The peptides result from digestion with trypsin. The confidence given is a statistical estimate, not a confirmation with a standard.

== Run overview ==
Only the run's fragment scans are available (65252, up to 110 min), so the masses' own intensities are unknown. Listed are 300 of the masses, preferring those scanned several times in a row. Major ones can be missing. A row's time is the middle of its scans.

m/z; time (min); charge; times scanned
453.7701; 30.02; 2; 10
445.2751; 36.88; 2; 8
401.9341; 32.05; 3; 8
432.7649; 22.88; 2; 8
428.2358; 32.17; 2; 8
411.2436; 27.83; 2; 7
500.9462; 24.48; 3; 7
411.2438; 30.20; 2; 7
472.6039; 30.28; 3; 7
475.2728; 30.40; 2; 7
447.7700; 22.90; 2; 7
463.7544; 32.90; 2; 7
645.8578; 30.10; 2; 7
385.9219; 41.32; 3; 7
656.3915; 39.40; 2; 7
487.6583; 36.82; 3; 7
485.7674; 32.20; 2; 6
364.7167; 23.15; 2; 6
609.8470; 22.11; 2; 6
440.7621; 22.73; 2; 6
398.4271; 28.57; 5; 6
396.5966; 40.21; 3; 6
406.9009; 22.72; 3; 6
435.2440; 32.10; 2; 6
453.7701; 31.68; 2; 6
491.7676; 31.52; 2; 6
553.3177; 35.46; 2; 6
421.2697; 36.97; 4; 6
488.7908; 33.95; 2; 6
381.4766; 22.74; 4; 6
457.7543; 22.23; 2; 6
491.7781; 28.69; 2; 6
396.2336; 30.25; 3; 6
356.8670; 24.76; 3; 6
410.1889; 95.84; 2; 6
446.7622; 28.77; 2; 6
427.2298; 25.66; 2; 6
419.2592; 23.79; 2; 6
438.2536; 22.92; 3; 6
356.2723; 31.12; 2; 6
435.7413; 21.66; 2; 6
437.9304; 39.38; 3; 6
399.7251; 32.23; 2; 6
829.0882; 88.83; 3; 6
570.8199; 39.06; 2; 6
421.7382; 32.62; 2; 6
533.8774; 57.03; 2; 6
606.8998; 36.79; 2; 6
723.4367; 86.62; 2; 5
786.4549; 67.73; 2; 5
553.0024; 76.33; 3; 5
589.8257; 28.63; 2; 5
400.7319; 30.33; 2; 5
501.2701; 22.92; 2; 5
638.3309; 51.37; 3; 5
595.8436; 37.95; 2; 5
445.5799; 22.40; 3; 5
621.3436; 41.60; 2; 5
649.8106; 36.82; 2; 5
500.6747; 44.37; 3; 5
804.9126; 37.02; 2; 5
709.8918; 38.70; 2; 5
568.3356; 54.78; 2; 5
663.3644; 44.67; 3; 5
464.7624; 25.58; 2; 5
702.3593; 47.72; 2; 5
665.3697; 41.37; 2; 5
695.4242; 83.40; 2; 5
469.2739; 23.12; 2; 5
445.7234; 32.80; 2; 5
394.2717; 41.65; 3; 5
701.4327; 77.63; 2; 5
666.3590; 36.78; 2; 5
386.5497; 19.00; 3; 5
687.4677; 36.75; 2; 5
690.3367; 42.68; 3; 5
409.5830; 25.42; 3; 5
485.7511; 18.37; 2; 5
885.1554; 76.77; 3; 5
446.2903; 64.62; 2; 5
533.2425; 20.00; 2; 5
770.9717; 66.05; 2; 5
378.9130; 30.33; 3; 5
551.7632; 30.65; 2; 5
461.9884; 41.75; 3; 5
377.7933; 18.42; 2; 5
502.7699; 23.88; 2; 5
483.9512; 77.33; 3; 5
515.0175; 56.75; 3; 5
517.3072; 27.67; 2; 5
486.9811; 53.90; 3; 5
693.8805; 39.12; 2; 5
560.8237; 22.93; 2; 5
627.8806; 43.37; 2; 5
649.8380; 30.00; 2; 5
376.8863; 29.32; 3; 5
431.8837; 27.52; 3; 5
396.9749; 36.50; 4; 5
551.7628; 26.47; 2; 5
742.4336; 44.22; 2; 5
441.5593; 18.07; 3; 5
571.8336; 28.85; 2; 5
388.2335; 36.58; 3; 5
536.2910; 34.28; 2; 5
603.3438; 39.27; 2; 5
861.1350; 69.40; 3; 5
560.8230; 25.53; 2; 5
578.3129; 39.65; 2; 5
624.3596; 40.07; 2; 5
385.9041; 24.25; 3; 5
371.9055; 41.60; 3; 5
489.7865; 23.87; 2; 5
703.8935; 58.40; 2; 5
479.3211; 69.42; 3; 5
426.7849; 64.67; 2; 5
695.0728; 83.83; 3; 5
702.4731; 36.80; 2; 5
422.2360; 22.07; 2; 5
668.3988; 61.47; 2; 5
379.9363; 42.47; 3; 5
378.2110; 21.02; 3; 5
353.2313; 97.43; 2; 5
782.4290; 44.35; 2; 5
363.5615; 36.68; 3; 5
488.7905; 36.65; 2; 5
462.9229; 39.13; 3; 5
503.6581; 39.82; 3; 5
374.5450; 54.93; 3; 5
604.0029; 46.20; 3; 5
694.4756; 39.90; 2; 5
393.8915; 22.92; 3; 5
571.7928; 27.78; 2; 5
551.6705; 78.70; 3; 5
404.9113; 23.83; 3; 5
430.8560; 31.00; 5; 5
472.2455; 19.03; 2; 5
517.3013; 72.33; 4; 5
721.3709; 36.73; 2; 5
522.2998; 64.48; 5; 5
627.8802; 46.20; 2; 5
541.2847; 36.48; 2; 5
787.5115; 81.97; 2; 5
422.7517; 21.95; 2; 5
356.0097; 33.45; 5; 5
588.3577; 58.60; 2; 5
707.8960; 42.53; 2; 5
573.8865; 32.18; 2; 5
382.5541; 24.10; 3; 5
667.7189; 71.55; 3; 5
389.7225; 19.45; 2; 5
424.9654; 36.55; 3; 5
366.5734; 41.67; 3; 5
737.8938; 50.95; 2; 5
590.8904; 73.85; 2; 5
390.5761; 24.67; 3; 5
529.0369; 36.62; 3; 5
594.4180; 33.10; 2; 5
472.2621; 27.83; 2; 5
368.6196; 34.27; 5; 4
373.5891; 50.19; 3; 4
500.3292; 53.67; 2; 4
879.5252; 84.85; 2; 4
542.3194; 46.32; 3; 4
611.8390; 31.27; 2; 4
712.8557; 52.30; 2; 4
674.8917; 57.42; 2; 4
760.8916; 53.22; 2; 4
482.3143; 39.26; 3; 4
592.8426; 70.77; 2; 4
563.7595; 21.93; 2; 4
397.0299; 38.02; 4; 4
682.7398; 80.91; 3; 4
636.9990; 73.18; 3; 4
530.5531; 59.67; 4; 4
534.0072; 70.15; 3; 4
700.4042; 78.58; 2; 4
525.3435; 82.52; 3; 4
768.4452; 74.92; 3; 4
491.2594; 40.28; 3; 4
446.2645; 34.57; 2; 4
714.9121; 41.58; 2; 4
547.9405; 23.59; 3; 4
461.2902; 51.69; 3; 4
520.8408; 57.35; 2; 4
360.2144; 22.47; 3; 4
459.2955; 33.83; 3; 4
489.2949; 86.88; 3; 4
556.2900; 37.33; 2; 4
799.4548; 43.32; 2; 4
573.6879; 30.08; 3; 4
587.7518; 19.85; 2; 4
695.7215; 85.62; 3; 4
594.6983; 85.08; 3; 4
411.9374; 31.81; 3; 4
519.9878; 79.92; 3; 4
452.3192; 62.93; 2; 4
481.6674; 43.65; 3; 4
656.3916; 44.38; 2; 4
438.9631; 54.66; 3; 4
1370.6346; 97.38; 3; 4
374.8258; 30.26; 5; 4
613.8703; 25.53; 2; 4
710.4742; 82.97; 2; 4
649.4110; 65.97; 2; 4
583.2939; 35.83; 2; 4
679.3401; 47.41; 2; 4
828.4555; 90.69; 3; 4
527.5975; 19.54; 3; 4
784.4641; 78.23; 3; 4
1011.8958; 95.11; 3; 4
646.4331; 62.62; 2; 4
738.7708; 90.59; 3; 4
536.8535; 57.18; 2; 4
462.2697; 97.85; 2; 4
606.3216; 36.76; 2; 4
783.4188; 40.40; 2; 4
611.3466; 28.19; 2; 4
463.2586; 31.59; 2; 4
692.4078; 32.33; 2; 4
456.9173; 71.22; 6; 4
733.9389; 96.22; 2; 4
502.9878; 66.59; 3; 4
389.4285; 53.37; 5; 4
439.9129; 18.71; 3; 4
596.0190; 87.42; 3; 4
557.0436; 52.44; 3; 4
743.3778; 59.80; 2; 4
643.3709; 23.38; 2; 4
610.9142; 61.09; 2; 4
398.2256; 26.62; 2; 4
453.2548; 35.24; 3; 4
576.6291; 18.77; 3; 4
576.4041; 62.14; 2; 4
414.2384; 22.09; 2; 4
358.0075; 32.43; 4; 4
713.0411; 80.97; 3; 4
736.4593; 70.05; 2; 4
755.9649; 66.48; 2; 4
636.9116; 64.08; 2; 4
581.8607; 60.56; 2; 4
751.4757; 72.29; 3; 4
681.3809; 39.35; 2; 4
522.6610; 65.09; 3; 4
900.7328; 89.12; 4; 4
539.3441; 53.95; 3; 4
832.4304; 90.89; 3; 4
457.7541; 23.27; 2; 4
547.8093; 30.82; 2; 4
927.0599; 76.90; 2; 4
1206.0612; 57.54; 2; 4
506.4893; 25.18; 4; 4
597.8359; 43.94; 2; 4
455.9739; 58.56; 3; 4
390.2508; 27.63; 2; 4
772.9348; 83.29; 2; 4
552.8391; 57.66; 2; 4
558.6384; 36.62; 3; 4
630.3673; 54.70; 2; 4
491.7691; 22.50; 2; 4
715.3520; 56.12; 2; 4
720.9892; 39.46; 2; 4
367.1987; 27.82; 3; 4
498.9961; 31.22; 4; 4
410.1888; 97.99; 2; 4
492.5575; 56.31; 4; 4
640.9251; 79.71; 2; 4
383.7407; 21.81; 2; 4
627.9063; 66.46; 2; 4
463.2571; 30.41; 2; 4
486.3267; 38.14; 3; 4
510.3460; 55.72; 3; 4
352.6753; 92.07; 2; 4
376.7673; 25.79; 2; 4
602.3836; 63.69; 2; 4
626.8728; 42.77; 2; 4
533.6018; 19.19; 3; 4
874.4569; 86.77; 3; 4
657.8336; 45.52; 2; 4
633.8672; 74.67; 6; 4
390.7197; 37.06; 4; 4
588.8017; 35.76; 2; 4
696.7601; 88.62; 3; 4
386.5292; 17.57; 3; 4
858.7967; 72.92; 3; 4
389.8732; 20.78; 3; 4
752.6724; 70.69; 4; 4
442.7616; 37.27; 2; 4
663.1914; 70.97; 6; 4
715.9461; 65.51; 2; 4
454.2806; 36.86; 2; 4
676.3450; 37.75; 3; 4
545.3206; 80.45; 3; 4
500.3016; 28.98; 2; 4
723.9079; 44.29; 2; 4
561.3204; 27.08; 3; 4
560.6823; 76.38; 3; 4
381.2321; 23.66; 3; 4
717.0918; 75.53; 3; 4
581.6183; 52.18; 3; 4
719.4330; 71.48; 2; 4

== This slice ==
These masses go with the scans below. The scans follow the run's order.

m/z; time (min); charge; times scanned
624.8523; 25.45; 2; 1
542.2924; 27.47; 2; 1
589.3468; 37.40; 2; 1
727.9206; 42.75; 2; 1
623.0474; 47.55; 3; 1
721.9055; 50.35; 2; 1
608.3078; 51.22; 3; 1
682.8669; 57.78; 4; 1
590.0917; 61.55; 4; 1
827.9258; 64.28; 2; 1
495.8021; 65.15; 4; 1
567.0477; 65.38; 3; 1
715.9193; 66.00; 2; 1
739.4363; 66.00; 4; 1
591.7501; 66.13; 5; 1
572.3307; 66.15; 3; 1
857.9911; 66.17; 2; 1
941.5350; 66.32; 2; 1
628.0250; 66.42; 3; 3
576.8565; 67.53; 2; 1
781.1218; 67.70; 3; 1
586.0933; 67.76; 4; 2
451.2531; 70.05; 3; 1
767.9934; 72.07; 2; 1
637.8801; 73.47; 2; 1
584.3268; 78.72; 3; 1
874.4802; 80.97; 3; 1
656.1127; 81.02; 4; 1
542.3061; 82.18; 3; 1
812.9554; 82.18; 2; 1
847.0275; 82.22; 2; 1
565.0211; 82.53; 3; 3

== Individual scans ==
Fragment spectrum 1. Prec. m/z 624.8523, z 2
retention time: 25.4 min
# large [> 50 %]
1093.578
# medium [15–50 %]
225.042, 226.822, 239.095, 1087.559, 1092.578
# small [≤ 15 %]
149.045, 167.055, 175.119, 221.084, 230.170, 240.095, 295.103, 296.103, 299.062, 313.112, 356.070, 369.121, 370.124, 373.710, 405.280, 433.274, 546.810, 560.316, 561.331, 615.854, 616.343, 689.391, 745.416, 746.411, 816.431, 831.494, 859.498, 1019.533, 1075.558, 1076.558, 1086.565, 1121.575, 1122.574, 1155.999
Fragment matches:
175.119,y1
560.316,y5
816.431,y7
433.274,b1
561.331,b2
689.391,b3
746.411,b4
859.498,b5
405.280,a1
615.854,precursor-H2O^2
616.343,precursor-NH3^2
Rank 1: (+304.21)-QQQGLSQR (99%)

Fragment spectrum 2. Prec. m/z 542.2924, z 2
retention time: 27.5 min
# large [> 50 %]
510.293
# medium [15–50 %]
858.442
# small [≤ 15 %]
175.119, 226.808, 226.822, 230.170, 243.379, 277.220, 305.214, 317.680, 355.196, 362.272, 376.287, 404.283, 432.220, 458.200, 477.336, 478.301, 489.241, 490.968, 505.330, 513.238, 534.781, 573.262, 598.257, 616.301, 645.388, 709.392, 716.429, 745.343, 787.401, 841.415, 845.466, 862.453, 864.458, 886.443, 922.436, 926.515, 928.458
Fragment matches:
175.119,y1
432.220,y4
404.283,b1
505.330,b2
709.392,b4
616.301,y6-CH4SO
645.388,b4-CH4SO
716.429,b5-CH4SO
845.466,b6-CH4SO
376.287,a1
477.336,a2
510.293,precursor-CH4SO^2
305.214,intact tag
Rank 1: (+304.21)-VTM(+15.99)GAER (90%)

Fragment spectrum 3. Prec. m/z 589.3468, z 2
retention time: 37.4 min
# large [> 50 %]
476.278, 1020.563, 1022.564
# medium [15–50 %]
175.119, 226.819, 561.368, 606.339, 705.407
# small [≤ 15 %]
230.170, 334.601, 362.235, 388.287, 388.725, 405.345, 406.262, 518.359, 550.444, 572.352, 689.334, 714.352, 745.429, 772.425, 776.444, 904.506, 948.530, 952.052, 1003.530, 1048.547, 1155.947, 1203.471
Fragment matches:
175.119,y1
572.352,y5
772.425,y7
406.262,b1
606.339,b3
705.407,b4
776.444,b5
904.506,b6
Rank 1: (+304.21)-TAEVAQVR (90%)

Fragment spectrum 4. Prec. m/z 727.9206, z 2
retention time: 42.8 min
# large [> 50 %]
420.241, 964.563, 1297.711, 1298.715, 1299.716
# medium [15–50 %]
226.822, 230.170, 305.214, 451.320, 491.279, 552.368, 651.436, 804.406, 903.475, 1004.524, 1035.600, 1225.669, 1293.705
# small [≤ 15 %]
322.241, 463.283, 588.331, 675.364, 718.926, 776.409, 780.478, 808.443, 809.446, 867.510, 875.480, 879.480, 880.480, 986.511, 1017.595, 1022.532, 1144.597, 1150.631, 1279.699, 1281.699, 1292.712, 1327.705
Fragment matches:
451.320,y1
552.368,y2
651.436,y3
780.478,y4
867.510,y5
964.563,y6
1035.600,y7
420.241,b1
491.279,b2
588.331,b3
675.364,b4
804.406,b5
903.475,b6
1004.524,b7
1017.595,y7-H2O
986.511,b7-H2O
463.283,a2
776.409,a5
875.480,a6
305.214,intact tag
Rank 1: (+304.21)-DAPSEVTK(+304.21) (99%)

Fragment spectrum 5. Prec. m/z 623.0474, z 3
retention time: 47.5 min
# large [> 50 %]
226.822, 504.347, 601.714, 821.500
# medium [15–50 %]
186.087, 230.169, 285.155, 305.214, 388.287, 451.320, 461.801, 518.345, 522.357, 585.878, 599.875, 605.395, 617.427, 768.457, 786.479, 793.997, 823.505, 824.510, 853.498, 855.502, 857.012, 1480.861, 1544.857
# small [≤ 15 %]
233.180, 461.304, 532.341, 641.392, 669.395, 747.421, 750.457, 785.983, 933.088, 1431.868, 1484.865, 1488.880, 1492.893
Fragment matches:
451.320,y1
522.357,y2
669.395,y3
461.801,b3^2
518.345,b4^2
599.875,b5^2
504.347,y2-H2O
605.395,y3-CH4SO
768.457,y4-CH4SO
601.714,precursor-CH4SO^3
305.214,intact tag
Rank 1: (+304.21)-K(+304.21)GQIYM(+15.99)AK(+304.21) (90%)

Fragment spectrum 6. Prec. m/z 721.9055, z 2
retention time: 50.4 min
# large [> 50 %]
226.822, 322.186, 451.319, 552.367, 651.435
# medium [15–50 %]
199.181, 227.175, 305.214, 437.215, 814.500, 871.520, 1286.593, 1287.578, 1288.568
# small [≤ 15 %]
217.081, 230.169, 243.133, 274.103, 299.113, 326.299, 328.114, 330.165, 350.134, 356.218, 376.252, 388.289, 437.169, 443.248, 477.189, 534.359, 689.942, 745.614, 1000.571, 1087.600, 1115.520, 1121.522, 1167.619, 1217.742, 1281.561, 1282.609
Fragment matches:
451.319,y1
552.367,y2
651.435,y3
814.500,y4
871.520,y5
1000.571,y6
1087.600,y7
227.175,b2
356.218,b3
443.248,b4
534.359,y2-H2O
199.181,a2
217.081,int ES
243.133,int LE
274.103,int SEG
330.165,int LES
350.134,int EGY
437.169,int SEGY
305.214,intact tag
Rank 1: ILESEGYVTK(+304.21) (99%)

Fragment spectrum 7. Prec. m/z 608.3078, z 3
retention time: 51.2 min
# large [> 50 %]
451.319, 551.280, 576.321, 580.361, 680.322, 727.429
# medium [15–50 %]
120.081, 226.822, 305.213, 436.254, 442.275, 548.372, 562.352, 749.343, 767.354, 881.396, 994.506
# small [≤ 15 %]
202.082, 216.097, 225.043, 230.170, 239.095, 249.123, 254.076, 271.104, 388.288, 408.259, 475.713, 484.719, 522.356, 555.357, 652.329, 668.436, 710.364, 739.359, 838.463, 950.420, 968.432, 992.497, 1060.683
Fragment matches:
451.319,y1
580.361,y2
727.429,y3
436.254,b1
551.280,b2
680.322,b3
767.354,b4
881.396,b5
968.432,b6
562.352,y2-H2O
838.463,y4-NH3
749.343,b4-H2O
950.420,b6-H2O
408.259,a1
652.329,a3
739.359,a4
202.082,int SN
216.097,int SQ
120.081,immonium F
305.213,intact tag
Rank 1: (+304.21)-MDESNSQFEK(+304.21) (99%)

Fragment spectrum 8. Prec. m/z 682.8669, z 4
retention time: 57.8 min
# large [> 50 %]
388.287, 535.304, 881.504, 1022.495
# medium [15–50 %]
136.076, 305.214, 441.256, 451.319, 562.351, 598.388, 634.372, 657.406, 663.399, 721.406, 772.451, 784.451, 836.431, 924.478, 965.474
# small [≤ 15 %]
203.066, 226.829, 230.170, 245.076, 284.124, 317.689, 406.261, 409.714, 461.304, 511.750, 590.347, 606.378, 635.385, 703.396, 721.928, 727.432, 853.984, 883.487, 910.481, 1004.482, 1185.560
Fragment matches:
451.319,y1
598.388,y2
727.432,y3
784.451,y4
881.504,y5
441.256,y5^2
657.406,y6^2
721.928,y7^2
772.451,y8^2
853.984,y9^2
406.261,b1
535.304,b2
634.372,b3
721.406,b4
836.431,b5
965.474,b6
1022.495,b7
1185.560,b8
924.478,b11^2
703.396,b4-H2O
1004.482,b7-H2O
606.378,a3
203.066,int SD
245.076,int DE
284.124,int PGE
562.351,int EK(+304.21)
663.399,int TEK(+304.21)
136.076,immonium Y
305.214,intact tag
Rank 1: (+304.21)-TEVSDEGYTEK(+304.21)PGEFK(+304.21) (99%)

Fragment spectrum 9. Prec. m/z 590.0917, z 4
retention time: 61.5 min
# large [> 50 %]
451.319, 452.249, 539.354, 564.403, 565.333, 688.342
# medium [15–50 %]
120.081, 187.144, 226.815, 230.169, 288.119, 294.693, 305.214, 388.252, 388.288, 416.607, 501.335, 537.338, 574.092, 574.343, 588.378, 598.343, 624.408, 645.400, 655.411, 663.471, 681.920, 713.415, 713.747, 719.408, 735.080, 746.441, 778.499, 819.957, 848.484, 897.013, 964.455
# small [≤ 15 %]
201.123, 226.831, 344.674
Fragment matches:
451.319,y1
588.378,y2
294.693,y2^2
645.400,y3
539.354,y4^2
624.408,y6^2
416.607,y6^3
681.920,y7^2
746.441,y8^2
848.484,y10^2
897.013,y11^2
598.343,y11^3
452.249,b1
565.333,b2
719.408,b4
501.335,b2-CH4SO
655.411,b4-CH4SO
537.338,a2
574.092,precursor-CH4SO^4
120.081,immonium F
305.214,intact tag
574.343,precursor-CH4SO^4 isotope
Rank 1: (+304.21)-M(+15.99)IPGFEDGIK(+304.21)GHK(+304.21) (99%)

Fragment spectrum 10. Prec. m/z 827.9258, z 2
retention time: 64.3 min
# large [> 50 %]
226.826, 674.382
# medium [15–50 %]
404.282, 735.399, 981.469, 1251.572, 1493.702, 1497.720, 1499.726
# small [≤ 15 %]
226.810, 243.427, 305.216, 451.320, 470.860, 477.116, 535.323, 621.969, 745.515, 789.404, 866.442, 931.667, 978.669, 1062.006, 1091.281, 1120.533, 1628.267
Fragment matches:
674.382,y6
789.404,y7
1120.533,y10
1251.572,y11
404.282,b1
535.323,b2
735.399,b4
866.442,b5
981.469,b6
305.216,intact tag
Rank 1: (+304.21)-VMAEMDGETIVR (90%)

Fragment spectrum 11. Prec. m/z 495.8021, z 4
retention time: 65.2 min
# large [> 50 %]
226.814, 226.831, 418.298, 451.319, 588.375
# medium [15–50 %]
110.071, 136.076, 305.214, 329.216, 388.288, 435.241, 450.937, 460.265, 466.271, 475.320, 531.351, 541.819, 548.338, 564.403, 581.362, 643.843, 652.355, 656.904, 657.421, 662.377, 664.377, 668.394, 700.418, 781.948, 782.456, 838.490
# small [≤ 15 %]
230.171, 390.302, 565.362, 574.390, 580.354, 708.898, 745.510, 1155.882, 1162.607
Fragment matches:
451.319,y1
564.403,y2
531.351,y6^2
588.375,y7^2
656.904,y8^2
700.418,y9^2
781.948,y10^2
418.298,b1
581.362,b2
668.394,b3
652.355,b8^2
435.241,b8^3
708.898,b9^2
643.843,b8-NH3^2
390.302,a1
110.071,immonium H
136.076,immonium Y
305.214,intact tag
782.456,y10^2 isotope
Rank 1: (+304.21)-LYSHNIRDILK(+304.21) (99%)

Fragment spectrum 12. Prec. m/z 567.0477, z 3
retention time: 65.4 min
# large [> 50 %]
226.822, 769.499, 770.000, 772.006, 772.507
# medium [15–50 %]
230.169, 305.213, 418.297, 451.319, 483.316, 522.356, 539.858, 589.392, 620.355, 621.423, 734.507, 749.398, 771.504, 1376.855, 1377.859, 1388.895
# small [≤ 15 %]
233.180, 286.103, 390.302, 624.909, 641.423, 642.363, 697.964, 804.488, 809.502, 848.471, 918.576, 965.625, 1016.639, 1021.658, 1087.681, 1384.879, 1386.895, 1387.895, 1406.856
Fragment matches:
451.319,y1
522.356,y2
621.423,y3
734.507,y4
641.423,y6^2
418.297,b1
965.625,b3
483.316,b3^2
539.858,b4^2
589.392,b5^2
624.909,b6^2
390.302,a1
305.213,intact tag
Rank 1: (+304.21)-IK(+304.21)DLVAK(+304.21) (99%)

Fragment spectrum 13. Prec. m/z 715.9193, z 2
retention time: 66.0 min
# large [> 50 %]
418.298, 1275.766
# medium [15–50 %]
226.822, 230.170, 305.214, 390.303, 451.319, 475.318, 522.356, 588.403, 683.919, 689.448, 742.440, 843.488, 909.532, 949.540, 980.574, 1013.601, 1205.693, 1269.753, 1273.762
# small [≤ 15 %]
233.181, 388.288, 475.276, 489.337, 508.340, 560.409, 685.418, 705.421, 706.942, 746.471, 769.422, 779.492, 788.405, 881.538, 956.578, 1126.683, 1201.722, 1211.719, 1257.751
Fragment matches:
451.319,y1
508.340,y2
769.422,y5
418.298,b1
705.421,y5-CH4SO
949.540,y7-CH4SO
390.303,a1
683.919,precursor-CH4SO^2
305.214,intact tag
Rank 1: (+304.21)-LPFGGM(+15.99)GK(+304.21) (98%)
Probably mixed in: (+304.21)-LGLTGYAK(+304.21), 2+, precursor 715.95. Ions: b2 475.318, y2 522.356, b3 588.403, y3 685.418, b4 689.448, y4 742.440, b5 746.471, y5 843.488, b6 909.532, y6 956.578, b7 980.574, y7 1013.601

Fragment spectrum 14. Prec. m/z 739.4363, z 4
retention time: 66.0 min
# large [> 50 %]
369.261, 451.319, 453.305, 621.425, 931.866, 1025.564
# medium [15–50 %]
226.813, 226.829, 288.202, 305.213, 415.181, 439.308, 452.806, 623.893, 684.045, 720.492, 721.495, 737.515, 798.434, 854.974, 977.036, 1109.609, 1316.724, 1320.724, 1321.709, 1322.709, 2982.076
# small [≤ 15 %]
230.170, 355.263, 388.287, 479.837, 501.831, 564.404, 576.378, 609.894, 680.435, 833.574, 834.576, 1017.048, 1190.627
Fragment matches:
451.319,y1
798.434,y11^2
854.974,y12^2
977.036,y14^2
1025.564,y15^2
684.045,y15^3
1109.609,y17^2
737.515,b1
369.261,b1^2
834.576,b2
453.305,b3^2
501.831,b4^2
623.893,b6^2
680.435,b7^2
1017.048,y15-NH3^2
305.213,intact tag
Rank 1: (+304.21)-K(+304.21)PAPPFITSTLQQESNRK(+304.21) (90%)

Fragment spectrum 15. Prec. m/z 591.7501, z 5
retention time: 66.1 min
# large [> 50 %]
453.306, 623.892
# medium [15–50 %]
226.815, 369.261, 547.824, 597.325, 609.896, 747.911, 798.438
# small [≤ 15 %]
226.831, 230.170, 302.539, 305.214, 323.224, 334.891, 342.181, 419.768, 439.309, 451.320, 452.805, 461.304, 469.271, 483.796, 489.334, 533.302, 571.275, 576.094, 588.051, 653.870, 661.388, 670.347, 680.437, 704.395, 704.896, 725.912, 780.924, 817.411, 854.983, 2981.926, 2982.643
The same neutral mass as scan 14, in a different charge state and at about the same time. Shared peaks include scan 14's b1^2, b3^2, b6^2, b7^2, y1, y11^2 and y12^2.
Fragment matches:
451.320,y1
469.271,y5^2
533.302,y6^2
597.325,y7^2
653.870,y8^2
704.395,y9^2
747.911,y10^2
798.438,y11^2
854.983,y12^2
369.261,b1^2
453.306,b3^2
623.892,b6^2
680.437,b7^2
342.181,int PPF
305.214,intact tag
704.896,y9^2 isotope
Rank 1: (+304.21)-K(+304.21)PAPPFITSTLQQESNRK(+304.21) (99%)

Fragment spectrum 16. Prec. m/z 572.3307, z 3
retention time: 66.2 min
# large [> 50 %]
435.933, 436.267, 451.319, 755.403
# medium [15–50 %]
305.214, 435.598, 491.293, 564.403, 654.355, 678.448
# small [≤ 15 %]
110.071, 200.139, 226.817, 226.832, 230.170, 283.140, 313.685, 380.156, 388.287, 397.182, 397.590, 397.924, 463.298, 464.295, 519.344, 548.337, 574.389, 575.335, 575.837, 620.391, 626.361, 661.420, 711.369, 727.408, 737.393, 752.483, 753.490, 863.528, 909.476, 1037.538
Fragment matches:
451.319,y1
564.403,y2
678.448,y3
863.528,y5
491.293,b1
654.355,b2
755.403,b3
909.476,b5
1037.538,b6
661.420,y3-NH3
737.393,b3-H2O
463.298,a1
626.361,a2
727.408,a3
283.140,int PGQ
397.182,int PGQN
305.214,intact tag
Rank 1: (+304.21)-WYTPGQNIK(+304.21) (99%)

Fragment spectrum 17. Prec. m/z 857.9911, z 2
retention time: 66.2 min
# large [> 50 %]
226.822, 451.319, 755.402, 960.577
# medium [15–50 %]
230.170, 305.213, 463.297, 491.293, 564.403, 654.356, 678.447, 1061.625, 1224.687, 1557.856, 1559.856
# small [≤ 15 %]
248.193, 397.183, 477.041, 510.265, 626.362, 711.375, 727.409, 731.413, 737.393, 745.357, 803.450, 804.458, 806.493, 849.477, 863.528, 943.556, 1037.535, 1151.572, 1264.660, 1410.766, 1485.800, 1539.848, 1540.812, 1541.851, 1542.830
The same neutral mass as scan 16, at another charge and at about the same time. The peaks in common include scan 16's b1, b2, b3, b6, y1, y2, y3 and y5.
Fragment matches:
451.319,y1
564.403,y2
678.447,y3
863.528,y5
960.577,y6
1061.625,y7
1224.687,y8
491.293,b1
654.356,b2
755.402,b3
1037.535,b6
1151.572,b7
1264.660,b8
943.556,y6-NH3
737.393,b3-H2O
463.297,a1
626.362,a2
727.409,a3
849.477,precursor-NH3^2
397.183,int PGQN
510.265,int PGQNI
305.213,intact tag
Rank 1: (+304.21)-WYTPGQNIK(+304.21) (99%)

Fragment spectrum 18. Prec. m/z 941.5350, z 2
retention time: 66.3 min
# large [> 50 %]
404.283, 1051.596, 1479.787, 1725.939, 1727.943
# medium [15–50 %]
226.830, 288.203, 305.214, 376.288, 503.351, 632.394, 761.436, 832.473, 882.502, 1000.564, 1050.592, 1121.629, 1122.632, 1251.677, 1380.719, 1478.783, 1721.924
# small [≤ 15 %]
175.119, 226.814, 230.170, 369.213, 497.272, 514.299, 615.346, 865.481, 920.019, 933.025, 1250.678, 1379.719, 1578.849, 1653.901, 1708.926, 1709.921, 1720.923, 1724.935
Fragment matches:
175.119,y1
288.203,y2
514.299,y4
615.346,y5
882.502,y8
1050.592,y10
1121.629,y11
1250.678,y12
1379.719,y13
1478.783,y14
404.283,b1
503.351,b2
632.394,b3
761.436,b4
832.473,b5
1000.564,b7
497.272,y4-NH3
865.481,y8-NH3
376.288,a1
933.025,precursor-NH3^2
369.213,int PGIT
305.214,intact tag
1051.596,y10 isotope
1122.632,y11 isotope
Rank 1: (+304.21)-VVEEAPAPGITPELR (99%)

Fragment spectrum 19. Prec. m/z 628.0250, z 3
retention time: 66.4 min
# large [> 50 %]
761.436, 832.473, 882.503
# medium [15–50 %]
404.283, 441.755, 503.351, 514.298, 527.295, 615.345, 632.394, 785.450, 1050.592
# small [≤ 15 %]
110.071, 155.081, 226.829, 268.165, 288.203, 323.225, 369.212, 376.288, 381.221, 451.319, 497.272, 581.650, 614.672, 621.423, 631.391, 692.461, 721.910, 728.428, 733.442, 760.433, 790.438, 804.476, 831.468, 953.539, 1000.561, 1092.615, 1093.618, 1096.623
Same neutral mass as scan 18, at another charge and at about the same time. The peaks in common include scan 18's b4, b5, b7, y2, y4, y5, y8 and y10.
Fragment matches:
288.203,y2
514.298,y4
615.345,y5
728.428,y6
785.450,y7
882.503,y8
441.755,y8^2
953.539,y9
1050.592,y10
404.283,b1
503.351,b2
632.394,b3
761.436,b4
832.473,b5
1000.561,b7
497.272,y4-NH3
376.288,a1
733.442,a4
804.476,a5
155.081,int PG
268.165,int PGI
369.212,int PGIT
Rank 1: (+304.21)-VVEEAPAPGITPELR (99%)

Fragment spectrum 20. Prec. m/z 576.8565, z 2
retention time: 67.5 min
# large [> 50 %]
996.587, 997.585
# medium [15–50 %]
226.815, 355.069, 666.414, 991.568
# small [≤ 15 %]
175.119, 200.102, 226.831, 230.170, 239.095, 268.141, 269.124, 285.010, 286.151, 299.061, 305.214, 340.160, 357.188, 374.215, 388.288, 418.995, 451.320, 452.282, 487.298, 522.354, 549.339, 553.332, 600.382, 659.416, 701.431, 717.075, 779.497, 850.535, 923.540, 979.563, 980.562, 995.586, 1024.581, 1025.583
Fragment matches:
175.119,y1
374.215,y3
487.298,y4
600.382,y5
701.431,y6
452.282,b1
553.332,b2
666.414,b3
779.497,b4
850.535,b5
286.151,y2-NH3
357.188,y3-NH3
305.214,intact tag
Rank 1: (+304.21)-FTLIAQR (99%)

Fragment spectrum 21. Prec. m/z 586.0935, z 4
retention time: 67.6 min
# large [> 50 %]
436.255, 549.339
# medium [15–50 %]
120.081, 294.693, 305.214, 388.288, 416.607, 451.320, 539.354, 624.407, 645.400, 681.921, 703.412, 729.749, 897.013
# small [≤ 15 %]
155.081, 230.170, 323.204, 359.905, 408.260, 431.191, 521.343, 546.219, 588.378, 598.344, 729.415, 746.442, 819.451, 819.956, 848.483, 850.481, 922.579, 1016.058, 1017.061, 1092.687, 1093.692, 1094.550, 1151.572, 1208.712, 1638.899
Relative to scan 9, this peptide measures about 15.99 Da lighter. Recurring here: scan 9's y4^2, y6^2, y6^3, y7^2, y8^2, y10^2, y11^2 and y11^3. Moved by the same mass: that scan's b1 to 436.255, b2 to 549.339, b4 to 703.412.
Fragment matches:
451.320,y1
588.378,y2
294.693,y2^2
645.400,y3
323.204,y3^2
539.354,y4^2
359.905,y4^3
624.407,y6^2
416.607,y6^3
681.921,y7^2
746.442,y8^2
848.483,y10^2
897.013,y11^2
598.344,y11^3
436.255,b1
549.339,b2
703.412,b4
850.481,b5
1094.550,b7
1151.572,b8
408.260,a1
521.343,a2
155.081,int PG
431.191,int PGFE
546.219,int PGFED
120.081,immonium F
305.214,intact tag
Rank 1: (+304.21)-MIPGFEDGIK(+304.21)GHK(+304.21) (99%)

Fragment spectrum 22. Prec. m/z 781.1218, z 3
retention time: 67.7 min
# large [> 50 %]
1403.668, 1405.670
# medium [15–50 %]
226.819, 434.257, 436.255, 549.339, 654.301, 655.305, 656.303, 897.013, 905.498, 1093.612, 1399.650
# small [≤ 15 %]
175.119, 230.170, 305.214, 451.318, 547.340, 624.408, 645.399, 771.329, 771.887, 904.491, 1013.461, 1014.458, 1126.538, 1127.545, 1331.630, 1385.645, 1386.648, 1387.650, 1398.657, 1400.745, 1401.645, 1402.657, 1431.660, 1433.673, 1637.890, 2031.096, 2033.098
The same neutral mass as scan 21, at another charge and at about the same time. Shared peaks include scan 21's b1, b2, y1, y3, y6^2 and y11^2.
Fragment matches:
451.318,y1
645.399,y3
624.408,y6^2
897.013,y11^2
436.255,b1
549.339,b2
305.214,intact tag
Rank 1: (+304.21)-MIPGFEDGIK(+304.21)GHK(+304.21) (90%)

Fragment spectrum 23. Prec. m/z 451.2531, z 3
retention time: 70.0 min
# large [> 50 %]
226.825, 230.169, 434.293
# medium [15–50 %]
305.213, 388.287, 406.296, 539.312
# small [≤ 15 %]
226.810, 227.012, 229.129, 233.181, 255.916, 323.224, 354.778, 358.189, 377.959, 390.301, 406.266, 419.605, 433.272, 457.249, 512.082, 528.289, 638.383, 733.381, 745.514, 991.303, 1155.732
Fragment matches:
457.249,y4
229.129,y4^2
528.289,y5
539.312,b2
638.383,b3
305.213,intact tag
Rank 1: (+304.21)-FSVWAPNAR (90%)

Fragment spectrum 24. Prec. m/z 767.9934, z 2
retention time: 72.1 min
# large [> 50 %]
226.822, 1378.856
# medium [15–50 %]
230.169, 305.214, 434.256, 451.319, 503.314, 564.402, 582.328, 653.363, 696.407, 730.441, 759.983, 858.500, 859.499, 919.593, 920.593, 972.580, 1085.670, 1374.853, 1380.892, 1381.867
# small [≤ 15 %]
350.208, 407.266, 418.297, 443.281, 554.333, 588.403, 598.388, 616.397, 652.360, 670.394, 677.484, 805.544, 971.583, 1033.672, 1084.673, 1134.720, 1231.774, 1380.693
Fragment matches:
451.319,y1
564.402,y2
677.484,y3
805.544,y4
919.593,y5
503.314,b2
616.397,b3
730.441,b4
858.500,b5
971.583,b6
1084.673,b7
598.388,b3-H2O
588.403,a3
305.214,intact tag
859.499,b5 isotope
Rank 1: (+304.21)-PTINQLIK(+304.21) (99%)

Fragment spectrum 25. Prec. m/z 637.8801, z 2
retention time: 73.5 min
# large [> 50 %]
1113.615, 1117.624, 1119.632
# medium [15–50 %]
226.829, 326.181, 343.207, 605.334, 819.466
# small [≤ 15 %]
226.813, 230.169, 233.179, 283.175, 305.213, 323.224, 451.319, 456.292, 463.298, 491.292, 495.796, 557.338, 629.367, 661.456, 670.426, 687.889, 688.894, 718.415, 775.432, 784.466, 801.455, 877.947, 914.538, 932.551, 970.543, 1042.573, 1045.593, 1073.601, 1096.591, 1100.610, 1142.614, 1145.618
Fragment matches:
343.207,y3
456.292,y4
557.338,y5
670.426,y6
784.466,y7
491.292,b1
605.334,b2
718.415,b3
819.466,b4
932.551,b5
326.181,y3-NH3
801.455,b4-H2O
914.538,b5-H2O
463.298,a1
629.367,precursor-NH3^2
305.213,intact tag
Rank 1: (+304.21)-WNLTLPAR (99%)

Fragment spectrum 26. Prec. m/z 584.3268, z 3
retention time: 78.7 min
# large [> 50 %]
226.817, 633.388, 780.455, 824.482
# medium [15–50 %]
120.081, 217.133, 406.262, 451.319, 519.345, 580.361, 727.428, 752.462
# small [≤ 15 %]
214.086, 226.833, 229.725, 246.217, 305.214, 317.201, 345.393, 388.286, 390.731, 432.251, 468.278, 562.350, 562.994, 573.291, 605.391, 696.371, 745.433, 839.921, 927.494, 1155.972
Fragment matches:
451.319,y1
580.361,y2
727.428,y3
824.482,y4
406.262,b1
519.345,b2
633.388,b3
780.455,b4
927.494,b5
562.350,y2-H2O
605.391,a3
752.462,a4
562.994,precursor-CH4SO^3
120.081,immonium F
305.214,intact tag
Rank 1: (+304.21)-TLNFM(+15.99)PFEK(+304.21) (99%)

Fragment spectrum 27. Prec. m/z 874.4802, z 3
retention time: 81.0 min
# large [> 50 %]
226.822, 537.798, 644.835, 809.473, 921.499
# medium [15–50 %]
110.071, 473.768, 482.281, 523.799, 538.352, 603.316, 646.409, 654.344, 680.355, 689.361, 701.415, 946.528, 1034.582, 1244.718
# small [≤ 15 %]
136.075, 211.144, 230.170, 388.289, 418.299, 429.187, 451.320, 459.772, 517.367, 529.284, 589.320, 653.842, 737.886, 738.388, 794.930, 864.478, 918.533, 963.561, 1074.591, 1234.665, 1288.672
Fragment matches:
451.320,y1
538.352,y2
701.415,y3
864.478,y4
921.499,y5
1034.582,y6
1244.718,y8
418.299,b1
517.367,b2
646.409,b3
809.473,b4
946.528,b5
473.768,b5^2
1074.591,b6
537.798,b6^2
603.316,b7^2
653.842,b8^2
689.361,b9^2
737.886,b10^2
529.284,b6-NH3^2
1288.672,b8-H2O
644.835,b8-H2O^2
680.355,b9-H2O^2
918.533,a5
211.144,int PL
429.187,int YHQ
110.071,immonium H
136.075,immonium Y
654.344,b8^2 isotope
738.388,b10^2 isotope
Rank 1: (+304.21)-LVEYHQMTAPLIGYYSK(+304.21) (99%)

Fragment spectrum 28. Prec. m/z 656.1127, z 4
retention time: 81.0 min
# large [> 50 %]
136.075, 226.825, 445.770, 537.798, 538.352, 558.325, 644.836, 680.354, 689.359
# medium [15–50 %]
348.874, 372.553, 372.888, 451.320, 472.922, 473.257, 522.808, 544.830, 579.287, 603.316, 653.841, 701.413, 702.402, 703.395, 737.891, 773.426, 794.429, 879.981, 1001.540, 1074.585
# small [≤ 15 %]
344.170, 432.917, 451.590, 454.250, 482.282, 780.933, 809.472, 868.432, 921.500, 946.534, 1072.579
The same neutral mass as scan 27, in a different charge state and at about the same time. Recurring here: that scan's b7^2, b8^2, b9^2, b10^2, y1, y2, y3 and y5.
Fragment matches:
451.320,y1
538.352,y2
701.413,y3
921.500,y5
809.472,b4
946.534,b5
1074.585,b6
537.798,b6^2
603.316,b7^2
653.841,b8^2
689.359,b9^2
737.891,b10^2
794.429,b11^2
644.836,b8-H2O^2
680.354,b9-H2O^2
136.075,immonium Y
Rank 1: (+304.21)-LVEYHQMTAPLIGYYSK(+304.21) (99%)

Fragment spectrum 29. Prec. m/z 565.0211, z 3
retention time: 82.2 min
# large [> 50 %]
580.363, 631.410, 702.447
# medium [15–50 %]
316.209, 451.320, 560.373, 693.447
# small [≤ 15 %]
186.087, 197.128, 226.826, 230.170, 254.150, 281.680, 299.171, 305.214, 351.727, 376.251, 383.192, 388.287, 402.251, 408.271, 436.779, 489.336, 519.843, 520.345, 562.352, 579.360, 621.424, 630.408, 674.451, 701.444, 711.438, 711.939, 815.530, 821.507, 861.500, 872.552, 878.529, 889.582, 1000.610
Fragment matches:
451.320,y1
580.363,y2
693.447,y3
821.507,y4
878.529,y5
376.251,b1
489.336,b2
560.373,b3
631.410,b4
702.447,b5
815.530,b6
872.552,b7
1000.610,b8
562.352,y2-H2O
281.680,y2-H2O^2
402.251,y4-H2O^2
861.500,y5-NH3
674.451,a5
186.087,int GQ
299.171,int LGQ
305.214,intact tag
Rank 1: (+304.21)-ALAAALGQIEK(+304.21) (99%)

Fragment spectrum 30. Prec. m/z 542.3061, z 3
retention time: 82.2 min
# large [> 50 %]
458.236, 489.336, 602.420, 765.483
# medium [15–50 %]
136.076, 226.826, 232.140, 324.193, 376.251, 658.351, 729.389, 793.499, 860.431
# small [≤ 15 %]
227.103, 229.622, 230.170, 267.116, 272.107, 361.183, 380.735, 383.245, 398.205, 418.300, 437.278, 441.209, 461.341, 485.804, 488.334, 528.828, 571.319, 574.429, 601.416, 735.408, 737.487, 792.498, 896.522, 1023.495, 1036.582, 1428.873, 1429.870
Fragment matches:
232.140,y2
361.183,y3
458.236,y4
229.622,y4^2
571.319,y5
658.351,y6
729.389,y7
860.431,y8
1023.495,y9
376.251,b1
489.336,b2
602.420,b3
765.483,b4
896.522,b5
441.209,y4-NH3
1036.582,b7-H2O
461.341,a2
574.429,a3
737.487,a4
227.103,int PE
136.076,immonium Y
Rank 1: (+304.21)-ALIYMASLPEGR (99%)

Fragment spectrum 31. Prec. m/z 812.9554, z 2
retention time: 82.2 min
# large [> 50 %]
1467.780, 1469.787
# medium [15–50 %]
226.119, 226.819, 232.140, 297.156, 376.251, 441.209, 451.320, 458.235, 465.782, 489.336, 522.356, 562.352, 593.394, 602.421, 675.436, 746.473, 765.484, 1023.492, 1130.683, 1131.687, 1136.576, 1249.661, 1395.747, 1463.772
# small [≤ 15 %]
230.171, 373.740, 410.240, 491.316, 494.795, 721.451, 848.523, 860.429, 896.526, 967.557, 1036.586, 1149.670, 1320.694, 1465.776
The same neutral mass as scan 30, in a different charge state and at about the same time. The peaks in common include scan 30's b2, b3, b4, b5, y2, y4, y8 and y9.
Fragment matches:
232.140,y2
458.235,y4
860.429,y8
1023.492,y9
1136.576,y10
1249.661,y11
376.251,b1
489.336,b2
602.421,b3
765.484,b4
896.526,b5
967.557,b6
441.209,y4-NH3
1036.586,b7-H2O
1149.670,b8-H2O
Rank 1: (+304.21)-ALIYMASLPEGR (99%)
Probably mixed in: (+304.21)-SVAIATTGSLVPQALQAAK(+304.21), 3+, precursor 812.15. Ions: y1 451.320, b2 491.316, y2 522.356, b3 562.352, y3 593.394, b4 675.436, y4 721.451, b5 746.473, y8 1130.683

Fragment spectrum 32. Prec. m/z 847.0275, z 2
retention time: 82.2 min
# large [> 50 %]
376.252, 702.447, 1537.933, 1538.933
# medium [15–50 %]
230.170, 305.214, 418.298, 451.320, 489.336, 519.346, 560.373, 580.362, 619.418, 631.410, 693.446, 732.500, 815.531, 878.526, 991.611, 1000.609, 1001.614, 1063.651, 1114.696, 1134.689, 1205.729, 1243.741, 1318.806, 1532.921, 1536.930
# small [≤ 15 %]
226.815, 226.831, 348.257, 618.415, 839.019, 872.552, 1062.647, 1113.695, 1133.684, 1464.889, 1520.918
Same neutral mass as scan 29, at another charge and at about the same time. Shared peaks include that scan's b5, b6, b7, b8, y1, y2, y3 and y5.
Fragment matches:
451.320,y1
580.362,y2
693.446,y3
878.526,y5
991.611,y6
1062.647,y7
1133.684,y8
376.252,b1
489.336,b2
560.373,b3
631.410,b4
702.447,b5
815.531,b6
872.552,b7
1000.609,b8
1113.695,b9
348.257,a1
305.214,intact tag
Rank 1: (+304.21)-ALAAALGQIEK(+304.21) (99%)

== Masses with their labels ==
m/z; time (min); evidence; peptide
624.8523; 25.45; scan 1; (+304.21)-QQQGLSQR
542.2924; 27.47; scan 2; (+304.21)-VTM(+15.99)GAER
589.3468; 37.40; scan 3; (+304.21)-TAEVAQVR
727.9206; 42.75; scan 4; (+304.21)-DAPSEVTK(+304.21)
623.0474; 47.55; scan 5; (+304.21)-K(+304.21)GQIYM(+15.99)AK(+304.21)
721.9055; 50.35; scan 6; ILESEGYVTK(+304.21)
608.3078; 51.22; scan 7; (+304.21)-MDESNSQFEK(+304.21)
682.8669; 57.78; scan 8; (+304.21)-TEVSDEGYTEK(+304.21)PGEFK(+304.21)
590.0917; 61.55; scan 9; (+304.21)-M(+15.99)IPGFEDGIK(+304.21)GHK(+304.21)
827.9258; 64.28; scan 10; (+304.21)-VMAEMDGETIVR
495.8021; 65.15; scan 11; (+304.21)-LYSHNIRDILK(+304.21)
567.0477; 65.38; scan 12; (+304.21)-IK(+304.21)DLVAK(+304.21)
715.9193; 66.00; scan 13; (+304.21)-LPFGGM(+15.99)GK(+304.21)
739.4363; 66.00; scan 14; (+304.21)-K(+304.21)PAPPFITSTLQQESNRK(+304.21)
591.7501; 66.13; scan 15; (+304.21)-K(+304.21)PAPPFITSTLQQESNRK(+304.21)
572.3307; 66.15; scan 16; (+304.21)-WYTPGQNIK(+304.21)
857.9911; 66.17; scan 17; (+304.21)-WYTPGQNIK(+304.21)
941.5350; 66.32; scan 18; (+304.21)-VVEEAPAPGITPELR
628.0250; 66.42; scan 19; (+304.21)-VVEEAPAPGITPELR
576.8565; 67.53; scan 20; (+304.21)-FTLIAQR
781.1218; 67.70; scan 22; (+304.21)-MIPGFEDGIK(+304.21)GHK(+304.21)
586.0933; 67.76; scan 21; (+304.21)-MIPGFEDGIK(+304.21)GHK(+304.21)
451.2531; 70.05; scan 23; (+304.21)-FSVWAPNAR
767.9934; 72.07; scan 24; (+304.21)-PTINQLIK(+304.21)
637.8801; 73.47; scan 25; (+304.21)-WNLTLPAR
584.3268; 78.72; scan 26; (+304.21)-TLNFM(+15.99)PFEK(+304.21)
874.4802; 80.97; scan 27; (+304.21)-LVEYHQMTAPLIGYYSK(+304.21)
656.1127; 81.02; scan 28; (+304.21)-LVEYHQMTAPLIGYYSK(+304.21)
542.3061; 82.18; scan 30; (+304.21)-ALIYMASLPEGR
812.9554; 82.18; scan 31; (+304.21)-ALIYMASLPEGR
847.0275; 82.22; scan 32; (+304.21)-ALAAALGQIEK(+304.21)
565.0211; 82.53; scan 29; (+304.21)-ALAAALGQIEK(+304.21)